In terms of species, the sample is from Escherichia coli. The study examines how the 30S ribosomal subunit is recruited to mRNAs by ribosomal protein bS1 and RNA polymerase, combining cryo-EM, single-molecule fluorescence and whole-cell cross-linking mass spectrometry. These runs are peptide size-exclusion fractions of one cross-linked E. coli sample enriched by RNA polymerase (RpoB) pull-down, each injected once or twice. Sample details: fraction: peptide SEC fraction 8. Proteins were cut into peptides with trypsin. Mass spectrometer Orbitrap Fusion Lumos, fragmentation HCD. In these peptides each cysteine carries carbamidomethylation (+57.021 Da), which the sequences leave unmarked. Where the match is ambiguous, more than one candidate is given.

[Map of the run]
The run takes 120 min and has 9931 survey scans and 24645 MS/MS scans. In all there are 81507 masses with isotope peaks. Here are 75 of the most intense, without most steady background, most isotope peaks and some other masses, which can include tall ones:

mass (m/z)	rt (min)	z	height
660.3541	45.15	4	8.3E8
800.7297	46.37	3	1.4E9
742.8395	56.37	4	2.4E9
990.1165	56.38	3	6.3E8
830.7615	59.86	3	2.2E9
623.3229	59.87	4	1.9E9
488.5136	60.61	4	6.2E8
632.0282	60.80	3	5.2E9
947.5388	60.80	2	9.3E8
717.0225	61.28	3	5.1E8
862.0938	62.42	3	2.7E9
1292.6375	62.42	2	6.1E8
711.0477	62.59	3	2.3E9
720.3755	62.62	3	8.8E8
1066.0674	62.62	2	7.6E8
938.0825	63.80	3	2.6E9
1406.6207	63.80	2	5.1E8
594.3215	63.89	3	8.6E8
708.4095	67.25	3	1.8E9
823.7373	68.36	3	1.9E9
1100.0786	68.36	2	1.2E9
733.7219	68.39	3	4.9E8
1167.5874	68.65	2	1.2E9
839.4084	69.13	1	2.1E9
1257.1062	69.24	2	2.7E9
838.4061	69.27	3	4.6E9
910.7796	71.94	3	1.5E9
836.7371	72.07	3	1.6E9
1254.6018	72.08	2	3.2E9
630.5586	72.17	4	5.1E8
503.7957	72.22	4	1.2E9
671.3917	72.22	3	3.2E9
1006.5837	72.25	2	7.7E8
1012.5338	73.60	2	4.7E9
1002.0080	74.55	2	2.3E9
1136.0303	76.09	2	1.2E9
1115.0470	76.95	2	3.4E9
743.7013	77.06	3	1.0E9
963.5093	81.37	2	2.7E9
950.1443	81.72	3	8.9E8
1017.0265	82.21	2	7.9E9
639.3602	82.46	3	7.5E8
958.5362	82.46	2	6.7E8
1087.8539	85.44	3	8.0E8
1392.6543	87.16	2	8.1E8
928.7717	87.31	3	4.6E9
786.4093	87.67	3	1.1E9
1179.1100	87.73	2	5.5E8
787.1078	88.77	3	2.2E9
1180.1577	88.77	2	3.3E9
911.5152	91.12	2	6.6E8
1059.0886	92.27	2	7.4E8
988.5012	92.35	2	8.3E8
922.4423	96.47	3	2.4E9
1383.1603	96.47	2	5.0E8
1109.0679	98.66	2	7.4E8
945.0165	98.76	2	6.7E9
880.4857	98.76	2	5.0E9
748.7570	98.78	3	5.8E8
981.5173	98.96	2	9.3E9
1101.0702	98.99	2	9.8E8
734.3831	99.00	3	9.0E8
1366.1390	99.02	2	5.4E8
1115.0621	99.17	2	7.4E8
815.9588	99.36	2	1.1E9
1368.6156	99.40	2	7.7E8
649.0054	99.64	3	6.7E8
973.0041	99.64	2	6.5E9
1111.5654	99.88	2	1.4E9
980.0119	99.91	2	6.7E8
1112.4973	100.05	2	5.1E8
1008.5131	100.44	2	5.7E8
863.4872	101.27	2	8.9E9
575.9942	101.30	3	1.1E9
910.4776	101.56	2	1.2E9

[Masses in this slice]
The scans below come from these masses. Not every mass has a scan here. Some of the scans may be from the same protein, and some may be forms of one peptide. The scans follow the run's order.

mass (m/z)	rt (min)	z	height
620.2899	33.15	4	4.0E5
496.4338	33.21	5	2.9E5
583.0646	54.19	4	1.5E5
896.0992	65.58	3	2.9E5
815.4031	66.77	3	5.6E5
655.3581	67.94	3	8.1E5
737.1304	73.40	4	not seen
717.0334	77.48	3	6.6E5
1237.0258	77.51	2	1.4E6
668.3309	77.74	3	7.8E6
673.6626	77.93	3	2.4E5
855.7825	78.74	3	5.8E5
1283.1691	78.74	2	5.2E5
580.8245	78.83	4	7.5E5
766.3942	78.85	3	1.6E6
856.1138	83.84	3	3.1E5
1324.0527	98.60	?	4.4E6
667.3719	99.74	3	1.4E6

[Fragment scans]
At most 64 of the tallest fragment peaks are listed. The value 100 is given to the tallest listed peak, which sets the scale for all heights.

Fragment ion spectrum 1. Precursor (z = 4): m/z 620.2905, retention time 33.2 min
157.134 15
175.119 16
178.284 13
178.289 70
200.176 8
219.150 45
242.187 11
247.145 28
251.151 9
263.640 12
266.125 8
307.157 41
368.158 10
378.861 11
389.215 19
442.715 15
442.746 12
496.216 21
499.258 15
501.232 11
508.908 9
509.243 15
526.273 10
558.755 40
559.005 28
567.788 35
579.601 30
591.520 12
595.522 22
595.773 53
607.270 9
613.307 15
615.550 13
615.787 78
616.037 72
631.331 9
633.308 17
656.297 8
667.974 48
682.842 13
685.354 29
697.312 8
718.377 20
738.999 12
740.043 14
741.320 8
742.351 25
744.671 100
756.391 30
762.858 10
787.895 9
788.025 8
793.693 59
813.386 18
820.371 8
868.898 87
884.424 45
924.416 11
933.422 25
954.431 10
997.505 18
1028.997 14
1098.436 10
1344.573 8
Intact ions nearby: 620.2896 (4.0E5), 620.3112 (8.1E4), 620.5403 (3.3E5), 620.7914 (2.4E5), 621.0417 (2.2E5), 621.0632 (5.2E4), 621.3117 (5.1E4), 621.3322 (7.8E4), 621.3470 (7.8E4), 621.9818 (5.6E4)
Fragment annotation:
175.119 y1 +R
389.215 y3 +VD
526.273 y4 +H
263.640 y4^2
613.307 y5 +S
307.157 y5^2
813.386 y7 +AE
884.424 y8 +A
442.715 y8^2
997.505 y9 +L
499.258 y9^2
567.788 y10^2 +H
378.861 y10^3
633.308 y11^2 +M
682.842 y12^2 +V
762.858 y13^2 +C
508.908 y13^3
820.371 y14^2 +D
667.974 y17^3 +HQP
744.671 y19^3 +TE
558.755 y19^4
793.693 y20^3 +F
595.522 y20^4
247.145 b2 +VF
742.351 b6
954.431 b8 +PD
607.270 b10^2 +CV
1344.573 b11 +M
741.320 b12^2 +H
868.898 b15^2 +LAA
579.601 b15^3
933.422 b16^2 +E
697.312 b18^3 +SH
509.243 y4-17
924.416 b16-18^2
219.150 a2
615.787 prec-18^4
616.037 prec-17^4
251.151 int(HL)
266.125 int(HQ)
368.158 int(TEH)
496.216 int(TEHQ)
559.005 y19^4 iso1
595.773 y20^4 iso1
ID: VFTEHQPDCVMHLAAESHVDR (confident)

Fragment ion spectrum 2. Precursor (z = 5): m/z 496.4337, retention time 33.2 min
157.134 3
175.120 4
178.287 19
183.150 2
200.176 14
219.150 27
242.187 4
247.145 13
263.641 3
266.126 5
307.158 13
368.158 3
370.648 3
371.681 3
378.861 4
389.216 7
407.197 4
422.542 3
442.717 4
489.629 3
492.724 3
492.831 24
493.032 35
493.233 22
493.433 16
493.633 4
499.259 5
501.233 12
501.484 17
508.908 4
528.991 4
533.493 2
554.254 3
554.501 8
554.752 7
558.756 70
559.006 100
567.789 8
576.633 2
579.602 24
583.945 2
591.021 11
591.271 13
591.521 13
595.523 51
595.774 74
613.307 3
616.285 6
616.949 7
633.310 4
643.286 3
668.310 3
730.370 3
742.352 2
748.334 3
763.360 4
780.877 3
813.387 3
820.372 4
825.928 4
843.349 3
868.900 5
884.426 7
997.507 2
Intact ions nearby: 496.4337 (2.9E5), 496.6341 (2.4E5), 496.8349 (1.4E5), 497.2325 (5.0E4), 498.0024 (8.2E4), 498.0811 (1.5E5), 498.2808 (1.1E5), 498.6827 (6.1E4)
Same neutral mass as scan 1, in a different charge state and at about the same time. Recurring here: scan 1's y8^2, y9, y9^2, y10^2, y10^3, y11^2, y13^3 and y14^2.
Fragment annotation:
175.120 y1 +R
389.216 y3 +VD
263.641 y4^2 +H
613.307 y5 +S
307.158 y5^2
813.387 y7 +AE
407.197 y7^2
884.426 y8 +A
442.717 y8^2
997.507 y9 +L
499.259 y9^2
567.789 y10^2 +H
378.861 y10^3
633.310 y11^2 +M
422.542 y11^3
508.908 y13^3 +CV
820.372 y14^2 +D
247.145 b2 +VF
742.352 b6
371.681 b6^2
868.900 b15^2
579.602 b15^3
219.150 a2
492.831 prec-18^5
493.032 prec-17^5
368.158 int(TEH)
493.233 prec-17^5 iso1
493.433 prec-17^5 iso2
493.633 prec-17^5 iso3
ID: VFTEHQPDCVMHLAAESHVDR (confident)

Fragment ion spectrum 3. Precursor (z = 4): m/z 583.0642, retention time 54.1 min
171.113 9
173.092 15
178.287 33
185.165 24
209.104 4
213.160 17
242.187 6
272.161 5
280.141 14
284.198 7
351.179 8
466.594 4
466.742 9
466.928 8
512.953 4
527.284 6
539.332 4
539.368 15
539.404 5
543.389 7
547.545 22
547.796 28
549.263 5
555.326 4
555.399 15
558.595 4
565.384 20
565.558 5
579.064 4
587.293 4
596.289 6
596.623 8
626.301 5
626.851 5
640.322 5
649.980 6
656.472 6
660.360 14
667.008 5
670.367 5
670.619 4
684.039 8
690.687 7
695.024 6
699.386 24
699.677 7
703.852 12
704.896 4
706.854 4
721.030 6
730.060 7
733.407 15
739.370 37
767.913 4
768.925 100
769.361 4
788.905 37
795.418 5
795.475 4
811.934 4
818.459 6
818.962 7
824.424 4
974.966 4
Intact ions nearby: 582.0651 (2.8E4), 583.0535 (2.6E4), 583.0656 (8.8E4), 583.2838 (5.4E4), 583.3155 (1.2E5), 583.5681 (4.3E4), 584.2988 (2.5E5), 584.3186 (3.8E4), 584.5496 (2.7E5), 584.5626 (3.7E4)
Fragment annotation:
543.389 y5
656.472 y6 +L
699.386 y12^2
466.594 y12^3
767.913 y13^2 +H
660.360 y17^3
684.039 y18^3 +A
547.545 y19^4 +H
280.141 b3 +AAH
351.179 b4 +A
795.418 b8
466.742 b9^2 +H
558.595 b15^3
596.289 b16^3 +L
667.008 b18^3 +LV
690.687 b19^3 +A
242.187 y2-18
547.796 y19^4 iso1
596.623 b16^3 iso1
ID: AAHAPFISHPAEFCHLLVALK (fairly confident)

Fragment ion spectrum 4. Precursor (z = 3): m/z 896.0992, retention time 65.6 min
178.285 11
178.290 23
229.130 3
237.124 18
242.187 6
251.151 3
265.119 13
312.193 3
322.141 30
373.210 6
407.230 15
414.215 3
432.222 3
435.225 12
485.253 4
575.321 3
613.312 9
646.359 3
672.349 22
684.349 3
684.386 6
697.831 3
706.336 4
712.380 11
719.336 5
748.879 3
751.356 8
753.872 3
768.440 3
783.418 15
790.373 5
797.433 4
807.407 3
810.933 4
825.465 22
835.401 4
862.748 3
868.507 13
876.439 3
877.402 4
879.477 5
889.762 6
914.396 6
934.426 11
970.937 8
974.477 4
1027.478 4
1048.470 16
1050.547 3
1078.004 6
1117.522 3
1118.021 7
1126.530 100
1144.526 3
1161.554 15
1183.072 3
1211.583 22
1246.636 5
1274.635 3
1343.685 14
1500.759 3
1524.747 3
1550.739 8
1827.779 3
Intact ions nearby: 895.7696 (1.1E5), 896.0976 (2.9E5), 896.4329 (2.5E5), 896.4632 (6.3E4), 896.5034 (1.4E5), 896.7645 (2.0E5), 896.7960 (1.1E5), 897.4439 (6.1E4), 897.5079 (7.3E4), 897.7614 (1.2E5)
Fragment annotation:
373.210 y3 +PEK
974.477 y8
1827.779 y15
914.396 y15^2
970.937 y16^2 +I
1027.478 y17^2 +L
1078.004 y18^2 +T
1126.530 y19^2 +P
1183.072 y20^2 +L
1211.583 y21^2 +G
265.119 b2 +TY
322.141 b3 +G
435.225 b4 +L
1117.522 y19-18^2
1118.021 y19-17^2
237.124 a2
407.230 a4
312.193 int(LPT)
ID: TYGLPTLITNCSNNYGPYHFPEK (fairly confident)
Probably mixed in: IEKDWYTLM(+15.99)NTIINGSASEADAAR (3+, m/z 895.77): y4 432.222, y7 719.336, y8 790.373, b6 835.401, y9 877.402, y10 934.426, y11 1048.470, y12 1161.554, y13 1274.635, b12 1524.747

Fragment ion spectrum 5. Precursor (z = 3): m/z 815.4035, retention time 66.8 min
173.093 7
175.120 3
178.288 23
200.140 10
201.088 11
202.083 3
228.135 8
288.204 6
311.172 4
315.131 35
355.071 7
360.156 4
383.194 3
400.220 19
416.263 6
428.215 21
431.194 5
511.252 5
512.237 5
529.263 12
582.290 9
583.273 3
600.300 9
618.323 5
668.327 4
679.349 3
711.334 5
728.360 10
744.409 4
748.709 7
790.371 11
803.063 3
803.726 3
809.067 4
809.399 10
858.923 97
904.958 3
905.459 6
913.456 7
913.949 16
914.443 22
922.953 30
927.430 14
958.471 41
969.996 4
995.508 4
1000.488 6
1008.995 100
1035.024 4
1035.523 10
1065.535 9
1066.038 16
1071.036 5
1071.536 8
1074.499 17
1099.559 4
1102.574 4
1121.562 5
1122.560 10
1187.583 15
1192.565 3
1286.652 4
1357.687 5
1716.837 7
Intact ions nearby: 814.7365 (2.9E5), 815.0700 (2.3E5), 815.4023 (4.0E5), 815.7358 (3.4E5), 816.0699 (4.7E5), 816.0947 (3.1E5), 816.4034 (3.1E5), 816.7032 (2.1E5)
Fragment annotation:
175.120 y1 +R
288.204 y2 +L
416.263 y3 +Q
618.323 y5 +SD
790.371 y7 +GD
927.430 y8 +H
1074.499 y9 +F
1187.583 y10 +I
1286.652 y11 +V
1357.687 y12 +A
679.349 y12^2
1716.837 y15 +PFD
858.923 y15^2
922.953 y16^2 +Q
958.471 y17^2 +A
1008.995 y18^2 +T
1065.535 y19^2 +I
1122.560 y20^2 +N
748.709 y20^3
201.088 b2 +AE
315.131 b3 +N
428.215 b4 +I
529.263 b5 +T
600.300 b6 +A
728.360 b7 +Q
913.949 b17^2
914.443 y16-17^2
1000.488 y18-17^2
511.252 b5-18
512.237 b5-17
582.290 b6-18
583.273 b6-17
711.334 b7-17
173.093 a2
400.220 a4
809.399 prec-18^3
200.140 int(NI-28)
228.135 int(NI)
360.156 int(PFD)
431.194 int(PFDA)
1066.038 y19^2 iso1
ID: AENITAQPFDAVIFHGDSDQLR (confident)

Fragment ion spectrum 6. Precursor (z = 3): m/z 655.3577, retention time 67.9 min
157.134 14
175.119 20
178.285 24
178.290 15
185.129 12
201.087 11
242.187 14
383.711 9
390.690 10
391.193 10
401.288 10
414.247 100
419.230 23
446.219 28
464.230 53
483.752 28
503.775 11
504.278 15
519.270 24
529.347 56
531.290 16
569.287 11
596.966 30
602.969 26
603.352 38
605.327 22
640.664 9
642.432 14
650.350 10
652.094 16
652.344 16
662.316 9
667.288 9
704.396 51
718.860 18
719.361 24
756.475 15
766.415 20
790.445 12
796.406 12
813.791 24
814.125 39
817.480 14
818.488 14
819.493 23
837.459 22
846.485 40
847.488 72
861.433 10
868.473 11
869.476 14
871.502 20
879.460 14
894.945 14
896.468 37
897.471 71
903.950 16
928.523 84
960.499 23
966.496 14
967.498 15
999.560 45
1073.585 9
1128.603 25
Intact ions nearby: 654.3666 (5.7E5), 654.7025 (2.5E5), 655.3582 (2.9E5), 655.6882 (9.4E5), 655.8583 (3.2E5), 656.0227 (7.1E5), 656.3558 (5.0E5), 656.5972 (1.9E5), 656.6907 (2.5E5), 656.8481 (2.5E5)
Fragment annotation:
175.119 y1 +R
603.352 y5
861.433 y8 +NSG
531.290 y10^2 +VT
419.230 b4
ID: LTGFGGVVGNVTNSGSLDLR selected as M+1 (doubtful)

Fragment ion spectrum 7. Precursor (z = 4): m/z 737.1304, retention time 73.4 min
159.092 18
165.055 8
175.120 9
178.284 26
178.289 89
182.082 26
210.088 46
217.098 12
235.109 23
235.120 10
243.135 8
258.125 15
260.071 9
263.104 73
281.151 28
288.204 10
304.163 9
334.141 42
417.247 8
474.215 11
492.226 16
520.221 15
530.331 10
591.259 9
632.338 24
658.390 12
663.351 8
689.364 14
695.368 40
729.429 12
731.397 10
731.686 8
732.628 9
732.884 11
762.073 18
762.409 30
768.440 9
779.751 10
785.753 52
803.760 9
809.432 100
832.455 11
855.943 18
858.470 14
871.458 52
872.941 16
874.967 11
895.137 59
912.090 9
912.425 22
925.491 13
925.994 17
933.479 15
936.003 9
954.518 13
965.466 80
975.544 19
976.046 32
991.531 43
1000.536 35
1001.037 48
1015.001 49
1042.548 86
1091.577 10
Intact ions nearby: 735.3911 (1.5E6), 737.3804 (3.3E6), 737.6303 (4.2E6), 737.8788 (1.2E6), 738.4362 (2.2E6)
Fragment annotation:
175.120 y1 +R
288.204 y2 +L
417.247 y3 +E
530.331 y4 +L
768.440 y6 +TH
954.518 y7 +W
1091.577 y8 +H
874.967 y14^2
925.491 y15^2 +T
1042.548 y17^2 +PH
695.368 y17^3
762.073 y19^3 +TV
785.753 y20^3 +A
809.432 y21^3 +A
871.458 y22^3 +W
895.137 y23^3 +A
933.479 y24^3 +D
263.104 b2 +FD
334.141 b3 +A
520.221 b4 +W
591.259 b5 +A
235.109 a2
492.226 a4
732.628 prec-18^4
235.120 int(PH)
243.135 int(LE)
258.125 int(AW)
159.092 imm(W)
732.884 prec-18^4 iso1
762.409 y19^3 iso1
925.994 y15^2 iso1
ID: FDAWAATVPHTIGNPLYHWTHLELR (confident)

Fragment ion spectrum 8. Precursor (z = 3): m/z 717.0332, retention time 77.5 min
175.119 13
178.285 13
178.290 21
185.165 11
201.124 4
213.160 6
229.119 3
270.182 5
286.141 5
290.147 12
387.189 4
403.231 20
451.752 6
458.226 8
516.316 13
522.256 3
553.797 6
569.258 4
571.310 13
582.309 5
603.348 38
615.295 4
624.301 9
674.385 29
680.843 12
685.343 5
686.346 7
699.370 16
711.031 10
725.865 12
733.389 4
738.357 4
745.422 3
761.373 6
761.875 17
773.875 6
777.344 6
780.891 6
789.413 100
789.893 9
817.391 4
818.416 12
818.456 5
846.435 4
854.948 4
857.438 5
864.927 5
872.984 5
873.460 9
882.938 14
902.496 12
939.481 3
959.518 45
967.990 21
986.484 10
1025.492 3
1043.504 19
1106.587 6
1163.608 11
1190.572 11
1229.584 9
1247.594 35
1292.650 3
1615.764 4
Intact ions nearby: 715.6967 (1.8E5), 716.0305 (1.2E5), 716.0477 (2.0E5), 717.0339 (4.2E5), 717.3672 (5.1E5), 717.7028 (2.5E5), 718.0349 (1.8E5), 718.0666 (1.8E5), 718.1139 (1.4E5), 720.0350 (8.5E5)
Fragment annotation:
175.119 y1 +R
290.147 y2 +D
403.231 y3 +L
516.316 y4 +I
603.348 y5 +S
674.385 y6 +A
789.413 y7 +D
902.496 y8 +I
451.752 y8^2
959.518 y9 +G
1106.587 y10 +F
553.797 y10^2
1163.608 y11 +G
582.309 y11^2
1292.650 y12 +E
725.865 y14^2 +GT
789.893 y15^2 +Q
846.435 y16^2 +L
201.124 b2 +LS
387.189 b4 +GE
458.226 b5 +A
571.310 b6 +L
699.370 b7 +Q
857.438 b9 +GT
986.484 b10 +E
1043.504 b11 +G
1190.572 b12 +F
1247.594 b13 +G
780.891 y15-18^2
1025.492 b11-18
1229.584 b13-18
1615.764 b17-18
711.031 prec-18^3
229.119 int(ID)
286.141 int(GID)
ID: LSGEALQGTEGFGIDASILDR (confident)

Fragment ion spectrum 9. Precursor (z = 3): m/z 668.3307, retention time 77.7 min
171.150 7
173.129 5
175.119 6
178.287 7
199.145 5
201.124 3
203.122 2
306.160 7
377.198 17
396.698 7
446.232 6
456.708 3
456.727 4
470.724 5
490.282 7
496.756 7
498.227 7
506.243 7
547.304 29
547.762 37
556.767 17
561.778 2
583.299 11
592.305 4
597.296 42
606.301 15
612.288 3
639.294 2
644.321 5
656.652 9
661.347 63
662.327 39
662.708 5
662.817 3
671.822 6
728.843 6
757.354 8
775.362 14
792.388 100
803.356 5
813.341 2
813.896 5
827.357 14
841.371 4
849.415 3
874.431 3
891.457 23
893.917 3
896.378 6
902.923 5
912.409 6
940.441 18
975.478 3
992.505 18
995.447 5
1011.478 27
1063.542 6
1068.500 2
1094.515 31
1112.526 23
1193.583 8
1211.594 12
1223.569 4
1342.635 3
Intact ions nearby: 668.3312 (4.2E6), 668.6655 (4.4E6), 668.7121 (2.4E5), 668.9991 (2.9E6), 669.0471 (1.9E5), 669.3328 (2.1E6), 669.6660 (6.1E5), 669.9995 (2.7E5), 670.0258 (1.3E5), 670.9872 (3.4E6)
Fragment annotation:
175.119 y1 +R
306.160 y2 +M
377.198 y3 +A
490.282 y4 +L
547.304 y5 +G
661.347 y6 +N
792.388 y7 +M
396.698 y7^2
891.457 y8 +V
446.232 y8^2
992.505 y9 +T
496.756 y9^2
1063.542 y10 +A
902.923 y17^2
199.145 b2 +VV
639.294 b6
827.357 b8 +GM
940.441 b9 +L
470.724 b9^2
1011.478 b10 +A
506.243 b10^2
1112.526 b11 +T
556.767 b11^2
1211.594 b12 +V
606.301 b12^2
1342.635 b13 +M
671.822 b13^2
728.843 b14^2 +N
757.354 b15^2 +G
813.896 b16^2 +L
849.415 b17^2 +A
644.321 y6-17
775.362 y7-17
874.431 y8-17
975.478 y9-17
893.917 y17-18^2
1094.515 b11-18
547.762 b11-18^2
1193.583 b12-18
597.296 b12-18^2
662.817 b13-18^2
171.150 a2
662.327 prec-18^3
173.129 int(TV-28)
201.124 int(TV)
ID: VVGDHMGMLATVMNGLAMR (confident)

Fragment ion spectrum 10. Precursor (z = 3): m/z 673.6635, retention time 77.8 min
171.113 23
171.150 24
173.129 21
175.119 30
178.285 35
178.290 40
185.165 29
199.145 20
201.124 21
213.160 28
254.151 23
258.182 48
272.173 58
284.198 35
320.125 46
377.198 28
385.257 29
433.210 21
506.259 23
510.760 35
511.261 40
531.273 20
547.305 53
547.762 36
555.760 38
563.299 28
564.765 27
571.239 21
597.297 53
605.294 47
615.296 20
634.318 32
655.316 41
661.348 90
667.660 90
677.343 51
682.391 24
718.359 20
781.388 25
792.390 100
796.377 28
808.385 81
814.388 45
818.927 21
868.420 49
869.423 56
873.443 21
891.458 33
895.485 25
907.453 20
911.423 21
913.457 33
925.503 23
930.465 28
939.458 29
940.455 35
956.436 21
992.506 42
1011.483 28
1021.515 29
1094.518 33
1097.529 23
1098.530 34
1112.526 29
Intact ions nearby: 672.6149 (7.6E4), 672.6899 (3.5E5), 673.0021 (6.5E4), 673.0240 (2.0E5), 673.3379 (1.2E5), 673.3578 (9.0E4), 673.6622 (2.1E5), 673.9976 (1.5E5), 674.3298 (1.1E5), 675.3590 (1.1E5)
Relative to scan 9, the neutral mass is about 16.00 Da heavier. Shared peaks include scan 9's b2, y1, y3, y5, y6, y7, y8 and y9. Moved by the same mass, divided by the ion's charge: scan 9's b9 to 956.436, b11^2 to 564.765.
Fragment annotation:
175.119 y1 +R
377.198 y3 +AM
547.305 y5 +GL
661.348 y6 +N
792.390 y7 +M
891.458 y8 +V
992.506 y9 +T
199.145 b2 +VV
956.436 b9
564.765 b11^2 +AT
555.760 b11-18^2
605.294 b12-18^2
171.150 a2
667.660 prec-18^3
433.210 int(M(+15.99)LAT)
ID: VVGDHMGM(+15.99)LATVMNGLAMR (tentative) or VVGDHM(+15.99)GMLATVMNGLAMR (doubtful) or VVGDHMGMLATVM(+15.99)NGLAMR (doubtful)
The peaks do not settle the modification site.

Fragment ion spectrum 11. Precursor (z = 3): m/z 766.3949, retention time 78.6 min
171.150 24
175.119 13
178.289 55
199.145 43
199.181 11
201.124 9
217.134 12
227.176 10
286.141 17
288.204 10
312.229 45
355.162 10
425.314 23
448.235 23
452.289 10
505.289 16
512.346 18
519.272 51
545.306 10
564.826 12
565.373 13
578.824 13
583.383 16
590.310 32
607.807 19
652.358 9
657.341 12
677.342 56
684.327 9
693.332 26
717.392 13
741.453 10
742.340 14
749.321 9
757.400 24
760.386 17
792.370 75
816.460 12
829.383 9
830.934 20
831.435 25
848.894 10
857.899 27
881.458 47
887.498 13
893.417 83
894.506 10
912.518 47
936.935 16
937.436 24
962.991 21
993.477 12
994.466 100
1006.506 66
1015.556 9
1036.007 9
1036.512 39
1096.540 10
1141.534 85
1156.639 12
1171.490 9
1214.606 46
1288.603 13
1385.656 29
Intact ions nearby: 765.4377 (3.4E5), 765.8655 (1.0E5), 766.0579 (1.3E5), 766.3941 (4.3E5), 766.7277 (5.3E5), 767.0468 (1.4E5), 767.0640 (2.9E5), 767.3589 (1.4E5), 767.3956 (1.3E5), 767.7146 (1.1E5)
Fragment annotation:
175.119 y1 +R
288.204 y2 +L
448.235 y3 +C
519.272 y4 +A
590.310 y5 +A
677.342 y6 +S
792.370 y7 +D
893.417 y8 +T
994.466 y9 +T
1141.534 y10 +F
1288.603 y11 +F
1385.656 y12 +P
693.332 y12^2
829.383 y15^2 +TGN
857.899 y16^2 +G
936.935 y18^2 +SA
993.477 y19^2 +L
199.145 b2 +VV
312.229 b3 +I
425.314 b4 +L
512.346 b5 +S
583.383 b6 +A
741.453 b8 +GT
912.518 b10 +GN
1156.639 b12 +PF
684.327 y12-18^2
848.894 y16-18^2
565.373 b6-18
894.506 b10-18
171.150 a2
760.386 prec-18^3
199.181 int(IL-28)
201.124 int(LS)
227.176 int(IL)
937.436 y18^2 iso1
ID: VVILSAGTGNPFFTTDSAACLR (confident)
Probably mixed in: QEQQEQEAAELQAVTAIAEGR (3+, m/z 767.04): y5 545.306, y7 717.392, y8 816.460, y9 887.498, y10 1015.556, b10 1171.490

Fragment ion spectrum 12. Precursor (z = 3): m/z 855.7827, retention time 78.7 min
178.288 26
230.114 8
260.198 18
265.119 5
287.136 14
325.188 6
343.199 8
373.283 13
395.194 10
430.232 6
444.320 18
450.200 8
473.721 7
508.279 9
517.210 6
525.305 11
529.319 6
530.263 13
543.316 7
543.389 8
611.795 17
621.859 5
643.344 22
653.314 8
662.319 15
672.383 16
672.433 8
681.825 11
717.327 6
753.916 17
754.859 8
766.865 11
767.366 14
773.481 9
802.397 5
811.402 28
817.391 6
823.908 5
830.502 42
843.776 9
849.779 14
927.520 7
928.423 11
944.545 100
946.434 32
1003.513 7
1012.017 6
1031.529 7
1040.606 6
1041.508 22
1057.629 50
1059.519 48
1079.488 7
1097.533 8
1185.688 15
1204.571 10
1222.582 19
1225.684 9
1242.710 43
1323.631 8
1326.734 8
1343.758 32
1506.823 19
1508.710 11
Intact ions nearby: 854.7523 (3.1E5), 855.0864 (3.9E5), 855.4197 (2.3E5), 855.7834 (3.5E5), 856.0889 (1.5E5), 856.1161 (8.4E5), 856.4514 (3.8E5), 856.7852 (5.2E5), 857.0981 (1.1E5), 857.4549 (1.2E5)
Fragment annotation:
260.198 y2 +LK
373.283 y3 +L
444.320 y4 +A
543.389 y5 +V
672.433 y6 +E
773.481 y7 +T
830.502 y8 +G
944.545 y9 +N
1057.629 y10 +L
529.319 y10^2
1185.688 y11 +Q
1242.710 y12 +G
621.859 y12^2
1343.758 y13 +T
672.383 y13^2
1506.823 y14 +Y
753.916 y14^2
1012.017 y19^2
230.114 b2 +QT
343.199 b3 +I
430.232 b4 +S
543.316 b5 +L
817.391 b8 +GGC
946.434 b9 +E
1059.519 b10 +I
1222.582 b11 +Y
1323.631 b12 +T
1508.710 b14 +GQ
927.520 y9-17
1040.606 y10-17
1225.684 y12-17
1326.734 y13-17
325.188 b3-18
525.305 b5-18
928.423 b9-18
1041.508 b10-18
1204.571 b11-18
1031.529 a10
849.779 prec-18^3
265.119 int(YT)
287.136 int(TGQ)
450.200 int(YTGQ)
ID: QTISLGGCEIYTGQLNGTEVALLK (confident)

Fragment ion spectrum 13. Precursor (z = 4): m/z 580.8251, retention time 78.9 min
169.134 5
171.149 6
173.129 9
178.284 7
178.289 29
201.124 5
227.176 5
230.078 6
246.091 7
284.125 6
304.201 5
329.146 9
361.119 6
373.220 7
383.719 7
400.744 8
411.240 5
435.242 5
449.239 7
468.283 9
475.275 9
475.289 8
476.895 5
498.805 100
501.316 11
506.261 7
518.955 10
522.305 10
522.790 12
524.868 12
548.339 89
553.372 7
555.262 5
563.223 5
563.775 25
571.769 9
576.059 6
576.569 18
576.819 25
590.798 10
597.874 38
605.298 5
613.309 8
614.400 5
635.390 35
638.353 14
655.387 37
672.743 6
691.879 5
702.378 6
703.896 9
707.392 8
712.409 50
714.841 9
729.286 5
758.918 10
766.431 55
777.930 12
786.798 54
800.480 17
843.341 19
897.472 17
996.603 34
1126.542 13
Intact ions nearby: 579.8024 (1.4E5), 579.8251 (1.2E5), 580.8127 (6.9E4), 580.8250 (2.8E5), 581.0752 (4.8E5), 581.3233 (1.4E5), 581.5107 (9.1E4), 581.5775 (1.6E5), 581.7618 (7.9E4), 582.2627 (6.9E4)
Fragment annotation:
373.220 y3 +PTR
501.316 y4 +K
614.400 y5 +L
800.480 y6 +W
400.744 y6^2
996.603 y8 +PV
498.805 y8^2
548.339 y9^2 +V
597.874 y10^2 +V
655.387 y11^2 +D
712.409 y12^2 +N
475.275 y12^3
777.930 y13^2 +M
518.955 y13^3
707.392 y18^3
201.124 b2 +SL
522.305 b5 +AHL
635.390 b6 +L
766.431 b7 +M
383.719 b7^2
897.472 b8 +M
449.239 b8^2
506.261 b9^2 +N
1126.542 b10 +D
563.775 b10^2
613.309 b11^2 +V
703.896 y12-17^2
555.262 b10-17^2
173.129 a2
576.569 prec-17^4
227.176 int(LL)
230.078 int(ND)
246.091 int(MN)
329.146 int(NDV)
361.119 int(MND)
576.819 prec-17^4 iso1
ID: SLAHLLMMNDVVPVWLKPTR (confident)

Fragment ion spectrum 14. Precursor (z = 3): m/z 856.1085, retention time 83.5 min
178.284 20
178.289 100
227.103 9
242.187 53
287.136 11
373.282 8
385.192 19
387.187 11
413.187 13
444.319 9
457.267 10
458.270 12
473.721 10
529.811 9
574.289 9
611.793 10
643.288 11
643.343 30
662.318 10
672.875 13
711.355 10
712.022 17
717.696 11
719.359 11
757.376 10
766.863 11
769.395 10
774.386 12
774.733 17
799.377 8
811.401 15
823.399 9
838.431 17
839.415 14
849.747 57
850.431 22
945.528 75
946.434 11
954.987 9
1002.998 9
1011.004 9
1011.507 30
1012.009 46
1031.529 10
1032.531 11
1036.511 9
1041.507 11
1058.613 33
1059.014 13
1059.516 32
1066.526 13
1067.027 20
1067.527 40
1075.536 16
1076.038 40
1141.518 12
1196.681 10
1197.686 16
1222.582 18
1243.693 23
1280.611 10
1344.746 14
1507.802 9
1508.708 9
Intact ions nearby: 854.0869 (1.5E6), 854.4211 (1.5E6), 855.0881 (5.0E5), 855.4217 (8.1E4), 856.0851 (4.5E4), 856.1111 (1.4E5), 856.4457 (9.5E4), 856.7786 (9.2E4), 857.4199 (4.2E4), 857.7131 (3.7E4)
Against scan 12, this peptide measures about 0.98 Da heavier. The peaks in common include that scan's b9, b10, b11, b14, y3 and y4. Shifted by that mass, divided by the ion's charge: scan 12's y9 to 945.528, y10 to 1058.613, y10^2 to 529.811, y12 to 1243.693, y13 to 1344.746.
Fragment annotation:
373.282 y3 +LLK
444.319 y4 +A
945.528 y9
1058.613 y10 +L
529.811 y10^2
1243.693 y12 +GQ
1344.746 y13 +T
672.875 y13^2
1507.802 y14 +Y
946.434 b9
1059.516 b10 +I
1222.582 b11 +Y
1508.708 b14 +TGQ
242.187 y2-18
799.377 b8-18
1041.507 b10-18
1031.529 a10
850.431 prec-17^3
287.136 int(TGQ)
387.187 int(LN(+0.98)GT)
1032.531 a10 iso1
ID: QTISLGGCEIYTGQLN(+0.98)GTEVALLK (fairly confident)

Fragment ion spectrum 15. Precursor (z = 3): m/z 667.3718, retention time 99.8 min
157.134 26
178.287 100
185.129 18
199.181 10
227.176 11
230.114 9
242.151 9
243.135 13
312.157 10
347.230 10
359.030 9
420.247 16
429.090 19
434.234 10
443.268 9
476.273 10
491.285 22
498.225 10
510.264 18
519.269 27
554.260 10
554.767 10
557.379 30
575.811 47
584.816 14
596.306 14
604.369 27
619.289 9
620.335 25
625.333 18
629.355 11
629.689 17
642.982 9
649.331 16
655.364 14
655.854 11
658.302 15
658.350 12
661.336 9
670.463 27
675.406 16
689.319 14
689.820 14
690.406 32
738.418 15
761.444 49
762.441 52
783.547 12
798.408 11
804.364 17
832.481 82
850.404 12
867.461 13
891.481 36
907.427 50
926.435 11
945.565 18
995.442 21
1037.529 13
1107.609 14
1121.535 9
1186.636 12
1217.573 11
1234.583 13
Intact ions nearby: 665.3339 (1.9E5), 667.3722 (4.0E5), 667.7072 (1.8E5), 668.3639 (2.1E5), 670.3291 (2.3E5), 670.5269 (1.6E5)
Fragment annotation:
557.379 y5
670.463 y6 +I
783.547 y7 +L
242.151 b3 +AAV
1217.573 b11
ID: AAVLMESQMQQLIGILVR (tentative)

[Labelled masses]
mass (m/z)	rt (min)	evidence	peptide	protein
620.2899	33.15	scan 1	VFTEHQPDCVMHLAAESHVDR	rffG
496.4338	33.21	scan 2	VFTEHQPDCVMHLAAESHVDR	rffG
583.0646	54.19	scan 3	AAHAPFISHPAEFCHLLVALK	bioH
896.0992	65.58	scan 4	TYGLPTLITNCSNNYGPYHFPEK	rffG
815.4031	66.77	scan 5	AENITAQPFDAVIFHGDSDQLR	putA
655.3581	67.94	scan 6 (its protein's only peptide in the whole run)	LTGFGGVVGNVTNSGSLDLR selected as M+1 (only a guess)	yuaQ, if the peptide is right (rests on one peptide)
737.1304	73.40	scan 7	FDAWAATVPHTIGNPLYHWTHLELR	uxaC
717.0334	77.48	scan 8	LSGEALQGTEGFGIDASILDR	pyrH
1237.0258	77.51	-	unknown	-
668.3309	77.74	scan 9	VVGDHMGMLATVMNGLAMR	pyrH
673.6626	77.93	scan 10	VVGDHMGM(+15.99)LATVMNGLAMR (site uncertain)	pyrH
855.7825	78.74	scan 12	QTISLGGCEIYTGQLNGTEVALLK	mtnN
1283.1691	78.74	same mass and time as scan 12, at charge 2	QTISLGGCEIYTGQLNGTEVALLK	mtnN
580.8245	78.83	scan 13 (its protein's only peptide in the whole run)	SLAHLLMMNDVVPVWLKPTR	ldcC (rests on one peptide)
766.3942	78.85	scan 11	VVILSAGTGNPFFTTDSAACLR	pyrH
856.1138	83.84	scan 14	QTISLGGCEIYTGQLN(+0.98)GTEVALLK	mtnN
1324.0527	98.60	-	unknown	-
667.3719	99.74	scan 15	AAVLMESQMQQLIGILVR (uncertain)	putA, if the peptide is right

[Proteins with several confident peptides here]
- Scans 1, 2 and 4: 2 peptides of dTDP-glucose 4,6-dehydratase 2 (rffG, P27830). These scans cover residues 69-89 and 177-199 of its 355 residues.
- Scans 8, 9, 10 and 11: 3 peptides of Uridylate kinase (pyrH, P0A7F1). These scans cover residues 16-36, 74-92 and 131-152 of its 241 residues.